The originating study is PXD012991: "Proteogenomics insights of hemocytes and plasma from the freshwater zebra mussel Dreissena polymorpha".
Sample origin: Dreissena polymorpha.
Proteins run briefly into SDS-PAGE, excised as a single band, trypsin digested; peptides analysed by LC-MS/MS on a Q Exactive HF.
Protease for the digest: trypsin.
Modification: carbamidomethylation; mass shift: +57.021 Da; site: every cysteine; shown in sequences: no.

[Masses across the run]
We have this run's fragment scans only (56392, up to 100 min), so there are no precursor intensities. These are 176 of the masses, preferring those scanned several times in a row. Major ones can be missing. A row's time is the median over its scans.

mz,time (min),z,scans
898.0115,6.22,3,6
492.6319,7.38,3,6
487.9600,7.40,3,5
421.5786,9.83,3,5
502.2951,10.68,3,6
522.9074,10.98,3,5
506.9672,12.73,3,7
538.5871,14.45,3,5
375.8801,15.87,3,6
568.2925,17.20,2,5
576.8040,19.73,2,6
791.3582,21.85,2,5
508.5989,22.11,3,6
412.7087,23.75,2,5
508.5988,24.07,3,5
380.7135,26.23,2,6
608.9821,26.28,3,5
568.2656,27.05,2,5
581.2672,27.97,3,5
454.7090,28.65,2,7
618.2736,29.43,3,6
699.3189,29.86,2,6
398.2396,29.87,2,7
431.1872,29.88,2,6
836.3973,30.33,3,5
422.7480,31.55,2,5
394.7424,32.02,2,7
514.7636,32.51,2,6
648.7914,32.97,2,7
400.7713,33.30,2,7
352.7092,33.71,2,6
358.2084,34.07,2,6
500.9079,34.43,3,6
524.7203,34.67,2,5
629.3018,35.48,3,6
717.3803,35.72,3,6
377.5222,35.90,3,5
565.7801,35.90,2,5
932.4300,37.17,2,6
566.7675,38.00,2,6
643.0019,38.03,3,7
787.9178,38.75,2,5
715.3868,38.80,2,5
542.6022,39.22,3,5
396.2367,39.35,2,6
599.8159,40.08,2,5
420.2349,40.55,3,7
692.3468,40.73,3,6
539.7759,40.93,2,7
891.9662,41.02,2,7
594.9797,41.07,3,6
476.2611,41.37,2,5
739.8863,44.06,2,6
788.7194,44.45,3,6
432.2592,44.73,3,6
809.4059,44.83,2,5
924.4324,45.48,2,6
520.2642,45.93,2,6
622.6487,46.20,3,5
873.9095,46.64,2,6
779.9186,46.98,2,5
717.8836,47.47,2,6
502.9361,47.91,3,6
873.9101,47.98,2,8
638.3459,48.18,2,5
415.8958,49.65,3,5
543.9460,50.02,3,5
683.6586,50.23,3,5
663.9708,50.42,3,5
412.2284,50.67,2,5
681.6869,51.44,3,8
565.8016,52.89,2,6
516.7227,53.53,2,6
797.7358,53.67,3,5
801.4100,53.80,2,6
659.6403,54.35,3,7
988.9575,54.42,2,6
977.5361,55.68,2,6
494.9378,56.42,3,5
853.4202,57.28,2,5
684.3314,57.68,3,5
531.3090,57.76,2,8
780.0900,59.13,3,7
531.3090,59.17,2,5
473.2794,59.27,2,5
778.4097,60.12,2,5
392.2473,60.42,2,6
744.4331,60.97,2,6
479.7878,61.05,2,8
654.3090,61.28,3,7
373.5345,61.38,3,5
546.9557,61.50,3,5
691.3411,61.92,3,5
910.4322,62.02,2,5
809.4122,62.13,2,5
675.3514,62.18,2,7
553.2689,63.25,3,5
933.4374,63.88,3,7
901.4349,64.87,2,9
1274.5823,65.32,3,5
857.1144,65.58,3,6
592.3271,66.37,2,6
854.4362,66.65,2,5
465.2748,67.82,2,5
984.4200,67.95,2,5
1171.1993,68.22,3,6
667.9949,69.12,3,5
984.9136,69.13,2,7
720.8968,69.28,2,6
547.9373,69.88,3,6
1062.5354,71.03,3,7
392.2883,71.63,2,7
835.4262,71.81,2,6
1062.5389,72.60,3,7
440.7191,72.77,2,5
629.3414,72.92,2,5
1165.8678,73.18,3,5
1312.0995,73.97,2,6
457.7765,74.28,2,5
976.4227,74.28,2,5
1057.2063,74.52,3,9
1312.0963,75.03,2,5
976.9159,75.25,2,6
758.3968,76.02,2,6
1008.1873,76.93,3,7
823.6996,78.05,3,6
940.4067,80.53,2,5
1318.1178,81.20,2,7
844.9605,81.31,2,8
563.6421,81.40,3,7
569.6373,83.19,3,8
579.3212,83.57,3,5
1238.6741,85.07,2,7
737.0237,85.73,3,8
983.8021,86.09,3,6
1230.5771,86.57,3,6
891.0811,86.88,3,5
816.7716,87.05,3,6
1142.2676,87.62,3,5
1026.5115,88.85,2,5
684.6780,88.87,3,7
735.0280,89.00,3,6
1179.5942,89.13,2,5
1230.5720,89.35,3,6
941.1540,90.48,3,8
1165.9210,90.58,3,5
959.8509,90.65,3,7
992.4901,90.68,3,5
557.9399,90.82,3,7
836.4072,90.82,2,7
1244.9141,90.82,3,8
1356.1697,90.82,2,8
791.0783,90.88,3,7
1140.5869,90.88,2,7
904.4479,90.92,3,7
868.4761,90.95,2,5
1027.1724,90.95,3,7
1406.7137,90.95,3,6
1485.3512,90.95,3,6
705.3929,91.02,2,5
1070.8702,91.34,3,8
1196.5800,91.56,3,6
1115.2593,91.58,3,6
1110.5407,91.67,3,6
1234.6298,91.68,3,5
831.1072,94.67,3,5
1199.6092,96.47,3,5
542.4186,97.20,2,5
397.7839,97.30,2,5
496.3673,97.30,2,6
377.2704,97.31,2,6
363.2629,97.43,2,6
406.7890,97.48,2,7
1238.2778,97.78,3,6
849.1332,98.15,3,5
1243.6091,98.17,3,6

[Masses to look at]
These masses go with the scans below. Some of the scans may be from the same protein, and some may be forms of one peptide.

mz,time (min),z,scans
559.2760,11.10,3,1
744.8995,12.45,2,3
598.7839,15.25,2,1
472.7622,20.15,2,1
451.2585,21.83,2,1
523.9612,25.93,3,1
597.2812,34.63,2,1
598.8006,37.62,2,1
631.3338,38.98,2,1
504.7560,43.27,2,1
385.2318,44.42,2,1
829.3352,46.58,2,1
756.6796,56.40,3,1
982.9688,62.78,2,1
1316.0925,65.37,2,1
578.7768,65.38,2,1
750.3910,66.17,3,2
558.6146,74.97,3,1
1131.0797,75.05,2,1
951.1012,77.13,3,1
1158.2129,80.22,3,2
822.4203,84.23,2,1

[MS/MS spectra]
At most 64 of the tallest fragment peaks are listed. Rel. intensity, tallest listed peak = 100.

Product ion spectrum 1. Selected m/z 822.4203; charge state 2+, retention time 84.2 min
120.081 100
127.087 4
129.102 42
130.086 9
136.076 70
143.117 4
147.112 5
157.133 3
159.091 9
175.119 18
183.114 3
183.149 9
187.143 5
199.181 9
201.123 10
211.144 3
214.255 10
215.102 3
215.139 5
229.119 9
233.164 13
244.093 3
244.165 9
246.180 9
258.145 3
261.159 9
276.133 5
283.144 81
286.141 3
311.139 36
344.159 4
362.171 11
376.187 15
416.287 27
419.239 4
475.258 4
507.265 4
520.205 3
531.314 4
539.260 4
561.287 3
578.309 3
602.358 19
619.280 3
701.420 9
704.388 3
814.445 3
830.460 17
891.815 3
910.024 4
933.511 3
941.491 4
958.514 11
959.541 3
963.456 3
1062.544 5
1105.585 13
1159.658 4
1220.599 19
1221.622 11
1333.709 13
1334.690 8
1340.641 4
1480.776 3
Candidates:
  YFLDFQEVADGLVK (0.99)
Fragment ions: immonium F at 120.081, y1-H2O at 129.102, y1-NH3 at 130.086, immonium Y at 136.076, y1 at 147.112, internal-LD-CO at 201.123, internal-LD at 229.119, internal-FL-CO at 233.164, internal-ADG at 244.093, y2 at 246.180, internal-FL at 261.159, internal-FQ at 276.133, a2 at 283.144, internal-VAD at 286.141, b2 at 311.139, internal-FLD at 376.187, y4 at 416.287, internal-DFQE at 520.205, y5 at 531.314, b4 at 539.260, y6 at 602.358, y7 at 701.420, y8 at 830.460, y9-NH3 at 941.491, y9 at 958.514, y10 at 1105.585, y11 at 1220.599, y12 at 1333.709, y13 at 1480.776

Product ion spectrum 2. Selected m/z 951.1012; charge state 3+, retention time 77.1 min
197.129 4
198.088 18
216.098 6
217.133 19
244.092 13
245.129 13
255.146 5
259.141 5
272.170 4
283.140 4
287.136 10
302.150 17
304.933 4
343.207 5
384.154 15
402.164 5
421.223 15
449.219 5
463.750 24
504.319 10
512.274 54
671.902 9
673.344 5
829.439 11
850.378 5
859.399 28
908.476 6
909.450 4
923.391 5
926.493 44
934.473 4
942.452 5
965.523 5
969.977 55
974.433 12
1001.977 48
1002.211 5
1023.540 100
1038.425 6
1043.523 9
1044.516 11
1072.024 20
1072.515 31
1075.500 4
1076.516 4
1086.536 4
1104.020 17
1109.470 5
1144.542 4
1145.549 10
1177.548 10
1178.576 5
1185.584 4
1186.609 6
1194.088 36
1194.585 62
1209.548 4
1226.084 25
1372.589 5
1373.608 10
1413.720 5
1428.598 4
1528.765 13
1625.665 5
Candidates:
  WTEEYDHFTFAQSWPPGVCAVAPR (0.90)
Fragment ions: y2-NH3 at 255.146, y2 at 272.170, internal-AQS at 287.136, y3 at 343.207, y9++ at 463.750, y10++ at 512.274, y6 at 673.344, y8 at 829.439, y9-NH3 at 909.450, y9 at 926.493, y10 at 1023.540, y19++ at 1072.024, y20-H2O++ at 1144.542, y21-NH3++ at 1209.548, b13-NH3 at 1625.665

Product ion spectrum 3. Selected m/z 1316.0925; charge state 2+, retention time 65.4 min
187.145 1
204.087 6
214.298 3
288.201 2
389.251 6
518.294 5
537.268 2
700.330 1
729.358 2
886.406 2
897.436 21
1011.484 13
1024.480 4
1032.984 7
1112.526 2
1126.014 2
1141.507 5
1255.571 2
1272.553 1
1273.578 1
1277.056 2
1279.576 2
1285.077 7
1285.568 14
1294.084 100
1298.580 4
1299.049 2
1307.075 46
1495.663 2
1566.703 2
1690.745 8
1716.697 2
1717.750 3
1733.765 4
Candidates: no reliable match

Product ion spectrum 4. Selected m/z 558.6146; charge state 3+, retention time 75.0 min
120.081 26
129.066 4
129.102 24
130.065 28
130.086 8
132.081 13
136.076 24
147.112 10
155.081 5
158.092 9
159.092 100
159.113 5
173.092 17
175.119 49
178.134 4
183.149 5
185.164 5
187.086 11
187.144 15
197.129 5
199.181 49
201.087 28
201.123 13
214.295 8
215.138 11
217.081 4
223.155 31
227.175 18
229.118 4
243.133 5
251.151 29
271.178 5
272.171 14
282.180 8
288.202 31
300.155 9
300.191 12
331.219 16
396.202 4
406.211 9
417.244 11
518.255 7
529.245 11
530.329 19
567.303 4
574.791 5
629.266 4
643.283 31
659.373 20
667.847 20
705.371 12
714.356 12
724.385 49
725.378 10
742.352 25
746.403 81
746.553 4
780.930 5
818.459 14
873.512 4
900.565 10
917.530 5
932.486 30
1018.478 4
Candidates:
  HIYDNVWSELELR (0.99)
Fragment ions: immonium Y at 136.076, y1-NH3 at 158.092, immonium W at 159.092, y1 at 175.119, internal-EL-CO at 215.138, internal-SE at 217.081, a2 at 223.155, internal-EL at 243.133, b2 at 251.151, y2-NH3 at 271.178, y2 at 288.202, b3-H2O at 396.202, y3 at 417.244, b4 at 529.245, y4 at 530.329, b5 at 643.283, y5 at 659.373, a6 at 714.356, b6 at 742.352, y6 at 746.403, y7 at 932.486

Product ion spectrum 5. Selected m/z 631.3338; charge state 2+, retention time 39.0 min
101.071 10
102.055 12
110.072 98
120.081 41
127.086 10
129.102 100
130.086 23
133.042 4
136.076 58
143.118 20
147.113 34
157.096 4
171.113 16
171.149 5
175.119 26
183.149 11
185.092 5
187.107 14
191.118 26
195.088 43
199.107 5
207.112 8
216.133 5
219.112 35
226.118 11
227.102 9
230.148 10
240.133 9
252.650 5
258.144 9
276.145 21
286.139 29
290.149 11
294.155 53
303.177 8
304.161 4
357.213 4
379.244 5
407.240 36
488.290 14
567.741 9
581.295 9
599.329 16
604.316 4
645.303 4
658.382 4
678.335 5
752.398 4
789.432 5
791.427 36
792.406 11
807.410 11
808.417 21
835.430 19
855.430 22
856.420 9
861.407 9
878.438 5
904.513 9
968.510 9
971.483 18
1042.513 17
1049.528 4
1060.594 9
Candidates:
  HGVIPLSTYM[+15.9949]K (0.99)
Fragment ions: immonium H at 110.072, y1-H2O at 129.102, y1-NH3 at 130.086, immonium Y at 136.076, y1 at 147.113, b2 at 195.088, y2-CH4SO at 230.148, b5++ at 252.650, b3-H2O at 276.145, b3 at 294.155, a4 at 379.244, b4 at 407.240, y5-CH4SO at 581.295, y7-CH4SO at 791.427, y7 at 855.430, y8-CH4SO at 904.513, b9 at 968.510

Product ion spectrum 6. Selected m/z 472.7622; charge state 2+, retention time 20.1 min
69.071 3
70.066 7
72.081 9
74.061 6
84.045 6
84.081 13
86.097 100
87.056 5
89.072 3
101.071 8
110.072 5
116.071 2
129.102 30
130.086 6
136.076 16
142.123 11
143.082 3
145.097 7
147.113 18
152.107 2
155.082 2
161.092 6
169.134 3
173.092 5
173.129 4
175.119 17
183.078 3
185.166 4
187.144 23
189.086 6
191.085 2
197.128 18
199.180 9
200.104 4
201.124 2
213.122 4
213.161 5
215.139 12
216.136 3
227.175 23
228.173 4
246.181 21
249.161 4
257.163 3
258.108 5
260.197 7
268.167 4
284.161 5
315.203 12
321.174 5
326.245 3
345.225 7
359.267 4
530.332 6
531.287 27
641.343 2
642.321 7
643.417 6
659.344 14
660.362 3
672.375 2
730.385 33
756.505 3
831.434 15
Candidates:
  ITAQGEAVR (0.95)
Fragment ions: immonium V at 72.081, immonium T at 74.061, immonium E-H2O at 84.045, immonium L/I at 86.097, immonium Q at 101.071, internal-TA-CO at 145.097, internal-TA-H2O at 155.082, internal-TA at 173.092, y1 at 175.119, a2 at 187.144, b2-H2O at 197.128, internal-AQ at 200.104, b2 at 215.139, y2-NH3 at 257.163, internal-GEA at 258.108, b3-H2O at 268.167, y6-H2O++ at 321.174, y3 at 345.225, y5 at 531.287, y6-H2O at 641.343, y6-NH3 at 642.321, y6 at 659.344, y7 at 730.385, y8 at 831.434

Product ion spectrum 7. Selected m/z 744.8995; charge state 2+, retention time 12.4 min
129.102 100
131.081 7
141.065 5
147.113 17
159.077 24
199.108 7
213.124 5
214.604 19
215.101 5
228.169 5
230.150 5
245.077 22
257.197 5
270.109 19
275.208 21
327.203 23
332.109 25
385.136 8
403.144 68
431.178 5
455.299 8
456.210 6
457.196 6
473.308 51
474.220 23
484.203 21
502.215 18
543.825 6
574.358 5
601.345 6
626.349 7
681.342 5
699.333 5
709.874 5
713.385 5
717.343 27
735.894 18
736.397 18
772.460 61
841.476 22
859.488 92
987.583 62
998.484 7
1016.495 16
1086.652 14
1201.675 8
Candidates:
  DADTVNIVSAEVKK (0.60)
  DATDVNIVSAEVKK (0.30)
Fragment ions for the first candidate: y1-H2O at 129.102, y1 at 147.113, a2 at 159.077, y2-H2O at 257.197, y2 at 275.208, internal-VNI at 327.203, b4-H2O at 385.136, b4 at 403.144, a5 at 474.220, b5-H2O at 484.203, b5 at 502.215, y10++ at 543.825, y5 at 574.358, precursor-H2O++ at 735.894, precursor-H2O++ M+1 at 736.397, y9 at 987.583, y10 at 1086.652

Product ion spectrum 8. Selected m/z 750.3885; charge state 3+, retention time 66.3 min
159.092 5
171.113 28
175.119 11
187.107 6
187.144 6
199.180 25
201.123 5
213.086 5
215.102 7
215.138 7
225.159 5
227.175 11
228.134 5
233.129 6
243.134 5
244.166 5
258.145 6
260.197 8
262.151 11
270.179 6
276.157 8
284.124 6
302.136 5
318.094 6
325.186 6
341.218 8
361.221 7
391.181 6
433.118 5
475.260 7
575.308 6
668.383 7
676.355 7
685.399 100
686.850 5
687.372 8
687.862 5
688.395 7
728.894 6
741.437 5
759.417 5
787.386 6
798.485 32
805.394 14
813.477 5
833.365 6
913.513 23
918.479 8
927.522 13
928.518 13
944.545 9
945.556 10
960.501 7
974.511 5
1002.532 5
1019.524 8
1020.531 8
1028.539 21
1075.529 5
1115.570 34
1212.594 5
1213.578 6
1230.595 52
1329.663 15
Candidates:
  LLPYKDDVDLDSNADLAEIK selected as M+2 (0.85)
Fragment ions: a2 at 199.180, b2 at 227.175, y2 at 260.197, y6 at 688.395, y9 at 960.501, y10 at 1075.529

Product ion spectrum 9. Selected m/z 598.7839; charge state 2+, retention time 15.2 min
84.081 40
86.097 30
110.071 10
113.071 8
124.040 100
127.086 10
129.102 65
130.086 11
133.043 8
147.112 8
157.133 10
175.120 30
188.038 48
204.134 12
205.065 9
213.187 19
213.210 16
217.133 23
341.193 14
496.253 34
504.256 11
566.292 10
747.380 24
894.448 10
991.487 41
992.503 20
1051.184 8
Candidates:
  GM[+15.9949]PFKDYHGK selected as M+1 (0.99)
Fragment ions: immonium K-NH3 at 84.081, immonium H at 110.071, y1-H2O at 129.102, y1-NH3 at 130.086, y1 at 147.112, y2 at 204.134, b2 at 205.065, y3 at 341.193, y8++ at 496.253, y4 at 504.256, y6 at 747.380, y7 at 894.448

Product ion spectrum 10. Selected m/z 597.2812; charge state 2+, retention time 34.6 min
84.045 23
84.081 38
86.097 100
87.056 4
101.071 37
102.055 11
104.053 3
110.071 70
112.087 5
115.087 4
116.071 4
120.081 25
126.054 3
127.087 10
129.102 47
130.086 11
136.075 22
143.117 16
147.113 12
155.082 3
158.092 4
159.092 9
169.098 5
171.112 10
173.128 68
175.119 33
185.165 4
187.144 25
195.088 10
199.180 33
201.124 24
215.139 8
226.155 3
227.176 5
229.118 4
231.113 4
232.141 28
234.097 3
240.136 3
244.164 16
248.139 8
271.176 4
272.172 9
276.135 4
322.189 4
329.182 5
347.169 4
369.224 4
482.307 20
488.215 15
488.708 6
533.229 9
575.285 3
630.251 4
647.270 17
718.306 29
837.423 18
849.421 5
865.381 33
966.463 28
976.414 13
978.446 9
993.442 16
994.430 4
Candidates:
  SIQFANGEDGR (0.99)
Fragment ions: immonium E-H2O at 84.045, immonium L/I at 86.097, immonium N at 87.056, immonium Q at 101.071, immonium E at 102.055, immonium R-NH3 at 112.087, immonium F at 120.081, y1-NH3 at 158.092, a2 at 173.128, y1 at 175.119, b2 at 201.124, y2 at 232.141, internal-QF-CO at 248.139, internal-QF at 276.135, b3 at 329.182, y3 at 347.169, y9-H2O++ at 488.215, y9-NH3++ at 488.708, y5 at 533.229, y6-NH3 at 630.251, y6 at 647.270, y7 at 718.306, y8 at 865.381, y9-NH3 at 976.414, y9 at 993.442

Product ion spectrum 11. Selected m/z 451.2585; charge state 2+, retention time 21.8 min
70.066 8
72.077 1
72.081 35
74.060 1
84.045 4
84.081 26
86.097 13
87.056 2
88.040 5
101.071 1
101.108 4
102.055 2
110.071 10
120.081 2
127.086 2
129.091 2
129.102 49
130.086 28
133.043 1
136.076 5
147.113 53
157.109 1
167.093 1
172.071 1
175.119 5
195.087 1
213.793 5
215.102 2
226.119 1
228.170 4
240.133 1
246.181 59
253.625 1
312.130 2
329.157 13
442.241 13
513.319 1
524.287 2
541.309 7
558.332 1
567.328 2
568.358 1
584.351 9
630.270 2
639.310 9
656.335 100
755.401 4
Candidates:
  RGDIVDVK (0.99)
Fragment ions: immonium V at 72.081, immonium K-NH3 at 84.081, immonium L/I at 86.097, immonium D at 88.040, immonium K at 101.108, y1-H2O at 129.102, y1-NH3 at 130.086, y1 at 147.113, internal-VD at 215.102, y2-H2O at 228.170, y2 at 246.181, b3-NH3 at 312.130, b3 at 329.157, b4 at 442.241, b5-NH3 at 524.287, b5 at 541.309, b6-NH3 at 639.310, b6 at 656.335, b7 at 755.401

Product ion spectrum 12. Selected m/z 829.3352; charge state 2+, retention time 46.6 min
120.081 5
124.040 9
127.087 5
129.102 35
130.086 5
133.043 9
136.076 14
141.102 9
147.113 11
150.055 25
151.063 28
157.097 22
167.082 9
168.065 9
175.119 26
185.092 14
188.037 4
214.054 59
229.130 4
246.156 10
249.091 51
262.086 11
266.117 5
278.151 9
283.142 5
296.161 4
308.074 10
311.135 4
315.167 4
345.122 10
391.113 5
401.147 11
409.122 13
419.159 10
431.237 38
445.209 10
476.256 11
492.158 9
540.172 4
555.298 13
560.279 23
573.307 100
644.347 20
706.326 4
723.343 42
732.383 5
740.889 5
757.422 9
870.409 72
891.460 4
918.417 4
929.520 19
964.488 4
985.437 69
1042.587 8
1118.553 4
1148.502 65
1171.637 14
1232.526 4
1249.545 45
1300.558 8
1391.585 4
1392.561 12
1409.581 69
Candidates:
  TM[+15.9949]CTYDFYEGQAR (0.99)
Fragment ions: immonium F at 120.081, immonium C(cam) at 133.043, immonium Y at 136.076, y1 at 175.119, b2-CH4SO at 185.092, y2-NH3 at 229.130, y2 at 246.156, b2 at 249.091, internal-CT at 262.086, internal-M[+15.9949]C at 308.074, b3-CH4SO at 345.122, b3-H2O at 391.113, b3 at 409.122, y4 at 431.237, b4-H2O at 492.158, y5 at 560.279, y6 at 723.343, y7 at 870.409, y8 at 985.437, y9 at 1148.502, y10-NH3 at 1232.526, y10 at 1249.545, y11-NH3 at 1392.561, y11 at 1409.581

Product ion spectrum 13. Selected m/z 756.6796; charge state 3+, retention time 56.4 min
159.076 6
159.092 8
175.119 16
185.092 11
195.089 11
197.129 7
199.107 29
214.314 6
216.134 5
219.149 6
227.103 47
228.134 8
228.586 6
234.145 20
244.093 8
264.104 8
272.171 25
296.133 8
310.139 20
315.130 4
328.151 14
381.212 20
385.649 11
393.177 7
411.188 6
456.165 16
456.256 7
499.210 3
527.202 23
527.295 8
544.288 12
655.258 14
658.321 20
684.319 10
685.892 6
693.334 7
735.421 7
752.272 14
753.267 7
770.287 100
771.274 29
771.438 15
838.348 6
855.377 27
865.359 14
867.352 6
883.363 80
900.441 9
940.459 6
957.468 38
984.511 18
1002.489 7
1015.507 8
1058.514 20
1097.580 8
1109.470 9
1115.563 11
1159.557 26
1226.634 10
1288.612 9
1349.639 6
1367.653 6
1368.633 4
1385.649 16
Candidates:
  HGTCAQDLPETTGELNYFSK (0.99)
Fragment ions: internal-GT at 159.076, b2 at 195.089, internal-PE-CO at 199.107, y2-H2O at 216.134, internal-PE at 227.103, internal-LN at 228.134, b4++ at 228.586, y2 at 234.145, internal-QD at 244.093, b5++ at 264.104, b3 at 296.133, internal-PET-H2O at 310.139, internal-AQD at 315.130, internal-PET at 328.151, y3 at 381.212, b7++ at 385.649, b4 at 456.165, a5 at 499.210, b5 at 527.202, b6 at 655.258, y5 at 658.321, y12-H2O++ at 684.319, y12++ at 693.334, b7-H2O at 752.272, b7-NH3 at 753.267, b7 at 770.287, a8 at 855.377, b8-H2O at 865.359, b8 at 883.363, y7 at 900.441, y8-NH3 at 940.459, y8 at 957.468, y9 at 1058.514, b10 at 1109.470, y10 at 1159.557, y11 at 1288.612, y12-H2O at 1367.653, y12-NH3 at 1368.633, y12 at 1385.649

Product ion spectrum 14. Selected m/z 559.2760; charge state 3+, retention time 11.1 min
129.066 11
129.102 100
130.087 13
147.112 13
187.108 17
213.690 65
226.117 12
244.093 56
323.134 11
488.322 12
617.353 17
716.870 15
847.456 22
Candidates:
  AGDVDNKETEEGGVKK (0.90)
Fragment ions: b2 at 129.066, y1-H2O at 129.102, y1-NH3 at 130.087, y1 at 147.112, b3 at 244.093, y5 at 488.322, y6 at 617.353, y13++ at 716.870, y8 at 847.456

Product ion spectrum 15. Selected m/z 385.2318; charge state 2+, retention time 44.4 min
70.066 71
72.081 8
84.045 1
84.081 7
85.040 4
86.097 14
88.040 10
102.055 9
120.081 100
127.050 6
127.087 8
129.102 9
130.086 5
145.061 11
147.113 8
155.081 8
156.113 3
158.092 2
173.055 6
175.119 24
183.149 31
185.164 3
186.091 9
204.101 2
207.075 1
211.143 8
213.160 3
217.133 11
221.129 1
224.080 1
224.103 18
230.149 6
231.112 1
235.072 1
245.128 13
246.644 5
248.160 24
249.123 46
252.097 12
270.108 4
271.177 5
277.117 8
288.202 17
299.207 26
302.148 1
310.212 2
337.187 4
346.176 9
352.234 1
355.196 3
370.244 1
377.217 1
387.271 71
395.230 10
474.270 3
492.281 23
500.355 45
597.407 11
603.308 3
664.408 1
Candidates:
  DGPIVLR (0.95)
Fragment ions: immonium P at 70.066, immonium V at 72.081, immonium L/I at 86.097, a1 at 88.040, internal-GP-CO at 127.087, a2 at 145.061, internal-GP at 155.081, y1-NH3 at 158.092, b2 at 173.055, y1 at 175.119, internal-PI-CO at 183.149, internal-IV-CO at 185.164, internal-PI at 211.143, internal-IV at 213.160, b3-H2O at 252.097, b3 at 270.108, y2-NH3 at 271.177, y2 at 288.202, y5++ at 299.207, internal-PIV at 310.212, y3-NH3 at 370.244, y3 at 387.271, y4 at 500.355, y5 at 597.407

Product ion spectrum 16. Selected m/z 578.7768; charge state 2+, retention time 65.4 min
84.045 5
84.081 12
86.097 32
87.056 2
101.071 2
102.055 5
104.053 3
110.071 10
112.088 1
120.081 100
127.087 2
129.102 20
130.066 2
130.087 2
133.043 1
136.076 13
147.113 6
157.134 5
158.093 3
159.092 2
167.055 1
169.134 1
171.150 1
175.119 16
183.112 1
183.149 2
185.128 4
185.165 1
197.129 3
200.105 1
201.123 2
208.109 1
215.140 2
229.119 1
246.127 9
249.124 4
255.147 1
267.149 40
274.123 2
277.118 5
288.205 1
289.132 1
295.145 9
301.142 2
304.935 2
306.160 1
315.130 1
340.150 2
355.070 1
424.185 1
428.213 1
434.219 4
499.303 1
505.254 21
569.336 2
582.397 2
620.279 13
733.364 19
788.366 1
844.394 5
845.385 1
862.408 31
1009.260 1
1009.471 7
Candidates:
  FFELDAQMR (0.99)
Fragment ions: immonium E-H2O at 84.045, immonium L/I at 86.097, immonium Q at 101.071, immonium E at 102.055, immonium M at 104.053, immonium R-NH3 at 112.088, immonium F at 120.081, y1-NH3 at 158.093, y1 at 175.119, internal-AQ at 200.105, internal-LD-CO at 201.123, internal-LD at 229.119, internal-FE-CO at 249.124, a2 at 267.149, internal-FE at 277.118, y2-NH3 at 289.132, b2 at 295.145, y2 at 306.160, internal-DAQ at 315.130, b3 at 424.185, internal-LDAQ at 428.213, y3 at 434.219, y4 at 505.254, y5 at 620.279, y6 at 733.364, y7-H2O at 844.394, y7-NH3 at 845.385, y7 at 862.408, y8 at 1009.471

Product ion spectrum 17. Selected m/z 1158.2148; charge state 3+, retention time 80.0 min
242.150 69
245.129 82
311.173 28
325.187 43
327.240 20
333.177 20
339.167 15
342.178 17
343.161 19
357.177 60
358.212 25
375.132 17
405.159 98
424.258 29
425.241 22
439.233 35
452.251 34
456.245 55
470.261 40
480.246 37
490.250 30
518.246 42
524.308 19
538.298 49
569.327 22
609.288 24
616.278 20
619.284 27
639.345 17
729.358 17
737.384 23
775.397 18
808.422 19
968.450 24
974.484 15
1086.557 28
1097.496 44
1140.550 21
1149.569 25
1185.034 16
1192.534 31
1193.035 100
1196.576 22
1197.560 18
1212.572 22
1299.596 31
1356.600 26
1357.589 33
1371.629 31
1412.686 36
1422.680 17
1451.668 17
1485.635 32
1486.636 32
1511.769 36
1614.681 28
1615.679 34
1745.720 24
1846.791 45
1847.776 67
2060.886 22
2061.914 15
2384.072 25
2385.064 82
Candidates:
  IGALDVCPFIPVQN[+0.9840]VTMEECVECAKEFGEK selected as M+2 (0.55)
  IGALDVCPFIPVQNVTMEECVECAKEFGEK selected as M+3 (0.20)
  IGALDVCPFIPVQ[+0.9840]NVTMEECVECAKEFGEK selected as M+2 (0.10)
Fragment ions for the first candidate: b3 at 242.150, internal-PF at 245.129, internal-PVQ at 325.187, y3 at 333.177, internal-VQN[+0.9840] at 343.161, internal-GALD at 357.177, internal-PFI at 358.212, internal-DVC at 375.132, internal-CPF at 405.159, b5-H2O at 452.251, b5 at 470.261, y4 at 480.246, internal-CPFI at 518.246, b6 at 569.327, y5 at 609.288, b7 at 729.358, y6 at 737.384, y7 at 808.422, y8 at 968.450, b10 at 1086.557, y9 at 1097.496, y20++ at 1193.035, y10 at 1196.576, y11 at 1356.600, y23++ at 1371.629, b25-H2O++ at 1422.680, y12 at 1485.635, y12 M+1 at 1486.636, y13 at 1614.681, y13 M+1 at 1615.679, y14 at 1745.720, y15 at 1846.791, y17 at 2060.886, y20 at 2385.064

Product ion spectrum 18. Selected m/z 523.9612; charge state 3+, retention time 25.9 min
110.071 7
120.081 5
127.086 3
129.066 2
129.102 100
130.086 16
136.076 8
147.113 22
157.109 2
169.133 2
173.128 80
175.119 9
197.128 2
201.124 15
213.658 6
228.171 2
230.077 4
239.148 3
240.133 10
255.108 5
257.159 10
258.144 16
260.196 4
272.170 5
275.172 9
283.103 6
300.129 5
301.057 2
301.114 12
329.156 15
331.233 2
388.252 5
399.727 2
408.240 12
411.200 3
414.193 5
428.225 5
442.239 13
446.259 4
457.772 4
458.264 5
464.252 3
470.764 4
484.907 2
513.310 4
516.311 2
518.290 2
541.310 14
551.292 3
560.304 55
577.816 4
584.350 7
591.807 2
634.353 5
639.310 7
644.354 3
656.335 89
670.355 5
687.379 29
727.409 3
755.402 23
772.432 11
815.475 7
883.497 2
Compared with scan 11, the neutral mass is about 668.36 Da heavier. The peaks in common include that scan's b3, b4, b5, b6, b7 and y1.
Candidates:
  RGDIVDVKGNGAIQK (0.99)
Fragment ions: internal-GA at 129.066, y1-H2O at 129.102, y1-NH3 at 130.086, y1 at 147.113, internal-VK at 228.171, y2-H2O at 257.159, y2-NH3 at 258.144, y2 at 275.172, internal-GNGA at 300.129, b3 at 329.156, y3 at 388.252, y8-NH3++ at 399.727, y8++ at 408.240, b4 at 442.239, y9++ at 457.772, b9++ at 470.764, a5 at 513.310, y5 at 516.311, precursor-NH3+++ at 518.290, b5 at 541.310, b12++ at 591.807, b6-NH3 at 639.310, b6 at 656.335, y7-NH3 at 670.355, y7 at 687.379, a7 at 727.409, b7 at 755.402, y8 at 815.475, b8 at 883.497

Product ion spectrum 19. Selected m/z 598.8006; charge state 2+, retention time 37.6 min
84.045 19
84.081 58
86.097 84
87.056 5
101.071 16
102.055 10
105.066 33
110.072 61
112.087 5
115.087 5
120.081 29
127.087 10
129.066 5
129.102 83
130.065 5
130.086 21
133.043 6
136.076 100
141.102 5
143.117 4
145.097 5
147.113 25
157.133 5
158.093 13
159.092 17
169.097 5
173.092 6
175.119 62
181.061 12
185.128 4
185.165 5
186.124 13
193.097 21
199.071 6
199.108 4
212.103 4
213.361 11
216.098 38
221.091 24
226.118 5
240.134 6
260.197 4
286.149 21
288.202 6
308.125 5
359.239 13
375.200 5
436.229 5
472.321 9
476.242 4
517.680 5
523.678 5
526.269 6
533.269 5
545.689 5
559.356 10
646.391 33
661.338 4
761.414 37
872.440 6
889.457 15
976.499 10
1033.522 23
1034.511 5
Candidates:
  YGSQDSSIALR (0.99)
Fragment ions: immonium Q-NH3 at 84.045, immonium L/I at 86.097, immonium Q at 101.071, immonium R-NH3 at 112.087, immonium Y at 136.076, internal-IA-CO at 157.133, y1-NH3 at 158.093, y1 at 175.119, internal-IA at 185.128, a2 at 193.097, internal-SQ at 216.098, b2 at 221.091, y2 at 288.202, b3 at 308.125, y3 at 359.239, y8-H2O++ at 436.229, y4 at 472.321, y5 at 559.356, y6 at 646.391, y7 at 761.414, y8-NH3 at 872.440, y9 at 976.499, y10 at 1033.522

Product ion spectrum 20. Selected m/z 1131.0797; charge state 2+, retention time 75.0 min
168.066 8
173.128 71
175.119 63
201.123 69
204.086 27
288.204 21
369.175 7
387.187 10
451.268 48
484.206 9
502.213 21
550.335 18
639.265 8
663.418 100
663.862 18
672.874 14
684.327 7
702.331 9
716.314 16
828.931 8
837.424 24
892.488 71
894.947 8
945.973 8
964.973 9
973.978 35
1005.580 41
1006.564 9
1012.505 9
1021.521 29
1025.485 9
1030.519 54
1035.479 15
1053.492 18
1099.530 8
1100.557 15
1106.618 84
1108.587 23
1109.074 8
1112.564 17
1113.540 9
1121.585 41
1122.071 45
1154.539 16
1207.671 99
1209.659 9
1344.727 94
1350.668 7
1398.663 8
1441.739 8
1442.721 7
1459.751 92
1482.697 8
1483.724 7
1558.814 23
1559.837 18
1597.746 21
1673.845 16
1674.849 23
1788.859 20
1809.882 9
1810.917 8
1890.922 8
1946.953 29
Candidates:
  TVLGTDDVDHTTINDLVYLR selected as M+1 (0.99)
Fragment ions: a2 at 173.128, y1 at 175.119, b2 at 201.123, y2 at 288.204, internal-LGTD at 387.187, y3 at 451.268, y4 at 550.335, y5 at 663.418, y11-H2O++ at 663.862, y11++ at 672.874, b7-H2O at 684.327, b7 at 702.331, y14-NH3++ at 828.931, y14++ at 837.424, y7 at 892.488, y15++ at 894.947, y17-H2O++ at 964.973, y17++ at 973.978, y8 at 1005.580, y18-H2O++ at 1021.521, a10 at 1025.485, y18++ at 1030.519, b10-H2O at 1035.479, b10 at 1053.492, y9 at 1106.618, precursor-H2O++ at 1121.585, precursor-NH3++ at 1122.071, b11 at 1154.539, y10 at 1207.671, y11 at 1344.727, b13-H2O at 1350.668, y12-H2O at 1441.739, y12-NH3 at 1442.721, y12 at 1459.751, b14 at 1482.697, y13 at 1558.814, b15 at 1597.746, y14 at 1673.845, y14 M+1 at 1674.849, y15 at 1788.859, b17 at 1809.882, y17 at 1946.953

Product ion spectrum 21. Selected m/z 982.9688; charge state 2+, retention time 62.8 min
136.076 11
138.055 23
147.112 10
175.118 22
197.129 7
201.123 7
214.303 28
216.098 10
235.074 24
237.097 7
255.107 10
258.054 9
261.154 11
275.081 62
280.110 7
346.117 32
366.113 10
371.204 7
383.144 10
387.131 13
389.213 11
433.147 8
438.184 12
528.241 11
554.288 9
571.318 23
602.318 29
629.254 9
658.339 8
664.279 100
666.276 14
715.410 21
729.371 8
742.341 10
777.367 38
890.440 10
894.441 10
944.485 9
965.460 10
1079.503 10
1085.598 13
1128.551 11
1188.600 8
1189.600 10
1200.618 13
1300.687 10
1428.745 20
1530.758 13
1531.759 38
Candidates: unknown

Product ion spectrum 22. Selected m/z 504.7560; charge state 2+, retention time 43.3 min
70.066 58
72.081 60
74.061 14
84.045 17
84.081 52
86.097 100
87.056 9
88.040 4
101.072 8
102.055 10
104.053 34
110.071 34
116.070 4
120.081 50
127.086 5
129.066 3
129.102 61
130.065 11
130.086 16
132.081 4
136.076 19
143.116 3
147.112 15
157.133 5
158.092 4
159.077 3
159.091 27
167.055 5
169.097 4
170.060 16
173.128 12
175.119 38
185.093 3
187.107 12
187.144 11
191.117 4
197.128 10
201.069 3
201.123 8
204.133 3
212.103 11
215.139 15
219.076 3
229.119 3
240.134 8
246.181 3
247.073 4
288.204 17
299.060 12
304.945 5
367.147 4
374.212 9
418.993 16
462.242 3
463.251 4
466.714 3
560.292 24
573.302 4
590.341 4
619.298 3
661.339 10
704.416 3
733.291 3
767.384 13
Candidates: not identified

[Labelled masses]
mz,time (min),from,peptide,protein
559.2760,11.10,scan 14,AGDVDNKETEEGGVKK,glutamate--tRNA ligase (A0A9D4LF73)
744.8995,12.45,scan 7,DADTVNIVSAEVKK (uncertain),"WD repeat and coiled-coil-containing protein (A0A9D4CWB7), if the peptide is right"
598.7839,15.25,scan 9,GM[+15.9949]PFKDYHGK selected as M+1,Large ribosomal subunit protein eL21 (A0A9D4QJP1)
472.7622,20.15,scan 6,ITAQGEAVR,glutamate--tRNA ligase (A0A9D4LF73)
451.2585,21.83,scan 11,RGDIVDVK,Large ribosomal subunit protein eL21 (A0A9D4QJP1)
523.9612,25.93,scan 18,RGDIVDVKGNGAIQK,Large ribosomal subunit protein eL21 (A0A9D4QJP1)
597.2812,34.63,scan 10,SIQFANGEDGR,Cytochrome P450 20A1 (A0A9D3YXV1)
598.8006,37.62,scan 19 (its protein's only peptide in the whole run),YGSQDSSIALR,Proteasome activator Blm10 middle HEAT repeats region domain-containing protein (A0A9D4R6E9) (rests on one peptide)
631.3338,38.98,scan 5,HGVIPLSTYM[+15.9949]K,Large ribosomal subunit protein eL21 (A0A9D4QJP1)
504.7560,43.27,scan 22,not assigned,-
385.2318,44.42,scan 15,DGPIVLR,Nucleoside phosphorylase domain-containing protein (A0A9D3YPN7)
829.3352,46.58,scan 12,TM[+15.9949]CTYDFYEGQAR,Nucleoside phosphorylase domain-containing protein (A0A9D3YPN7)
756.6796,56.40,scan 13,HGTCAQDLPETTGELNYFSK,Uncharacterized protein (A0A9D4GWN7)
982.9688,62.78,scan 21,not assigned,-
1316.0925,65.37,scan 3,not assigned,-
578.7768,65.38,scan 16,FFELDAQMR,Formimidoyltransferase-cyclodeaminase (A0A9D3YTN5)
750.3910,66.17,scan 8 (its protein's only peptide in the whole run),LLPYKDDVDLDSNADLAEIK selected as M+2,Proteasome activator Blm10 middle HEAT repeats region domain-containing protein (A0A9D4R6E9) (rests on one peptide)
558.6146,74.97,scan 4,HIYDNVWSELELR,Cytochrome P450 20A1 (A0A9D3YXV1)
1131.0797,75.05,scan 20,TVLGTDDVDHTTINDLVYLR selected as M+1,Cytochrome P450 20A1 (A0A9D3YXV1)
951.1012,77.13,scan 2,WTEEYDHFTFAQSWPPGVCAVAPR,Uncharacterized protein (A0A9D4GWN7)
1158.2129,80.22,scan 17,IGALDVCPFIPVQN[+0.9840]VTMEECVECAKEFGEK selected as M+2 (uncertain),Formimidoyltransferase-cyclodeaminase (A0A9D3YTN5)
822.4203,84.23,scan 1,YFLDFQEVADGLVK,Cytochrome P450 20A1 (A0A9D3YXV1)

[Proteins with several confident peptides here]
- Scans 1, 4, 10 and 20: 4 peptides of Cytochrome P450 20A1 (DPMN_065810, A0A9D3YXV1). These scans cover residues 112-122, 140-153, 198-210 and 308-327 of its 712 residues.
- Scans 2 and 13: 2 peptides of Uncharacterized protein (DPMN_126213, A0A9D4GWN7). These scans cover residues 20-43 and 117-136 of its 271 residues.
- Scans 5, 9, 11 and 18: 4 peptides of Large ribosomal subunit protein eL21 (DPMN_107316, A0A9D4QJP1). These scans cover residues 22-32 and 36-60 of its 160 residues.
- Scans 6 and 14: 2 peptides of glutamate--tRNA ligase (DPMN_099583, A0A9D4LF73). These scans cover residues 849-857 and 1094-1109 of its 1199 residues.
- Scans 8 and 19: 2 peptides of Proteasome activator Blm10 middle HEAT repeats region domain-containing protein (DPMN_099426, A0A9D4R6E9). These scans cover residues 24-43 and 398-408 of its 610 residues.
- Scans 12 and 15: 2 peptides of Nucleoside phosphorylase domain-containing protein (DPMN_077983, A0A9D3YPN7). These scans cover residues 28-34 and 220-232 of its 323 residues.
- Scans 16 and 17: 2 peptides of Formimidoyltransferase-cyclodeaminase (DPMN_065497, A0A9D3YTN5). These scans cover residues 85-114 and 383-391 of its 540 residues.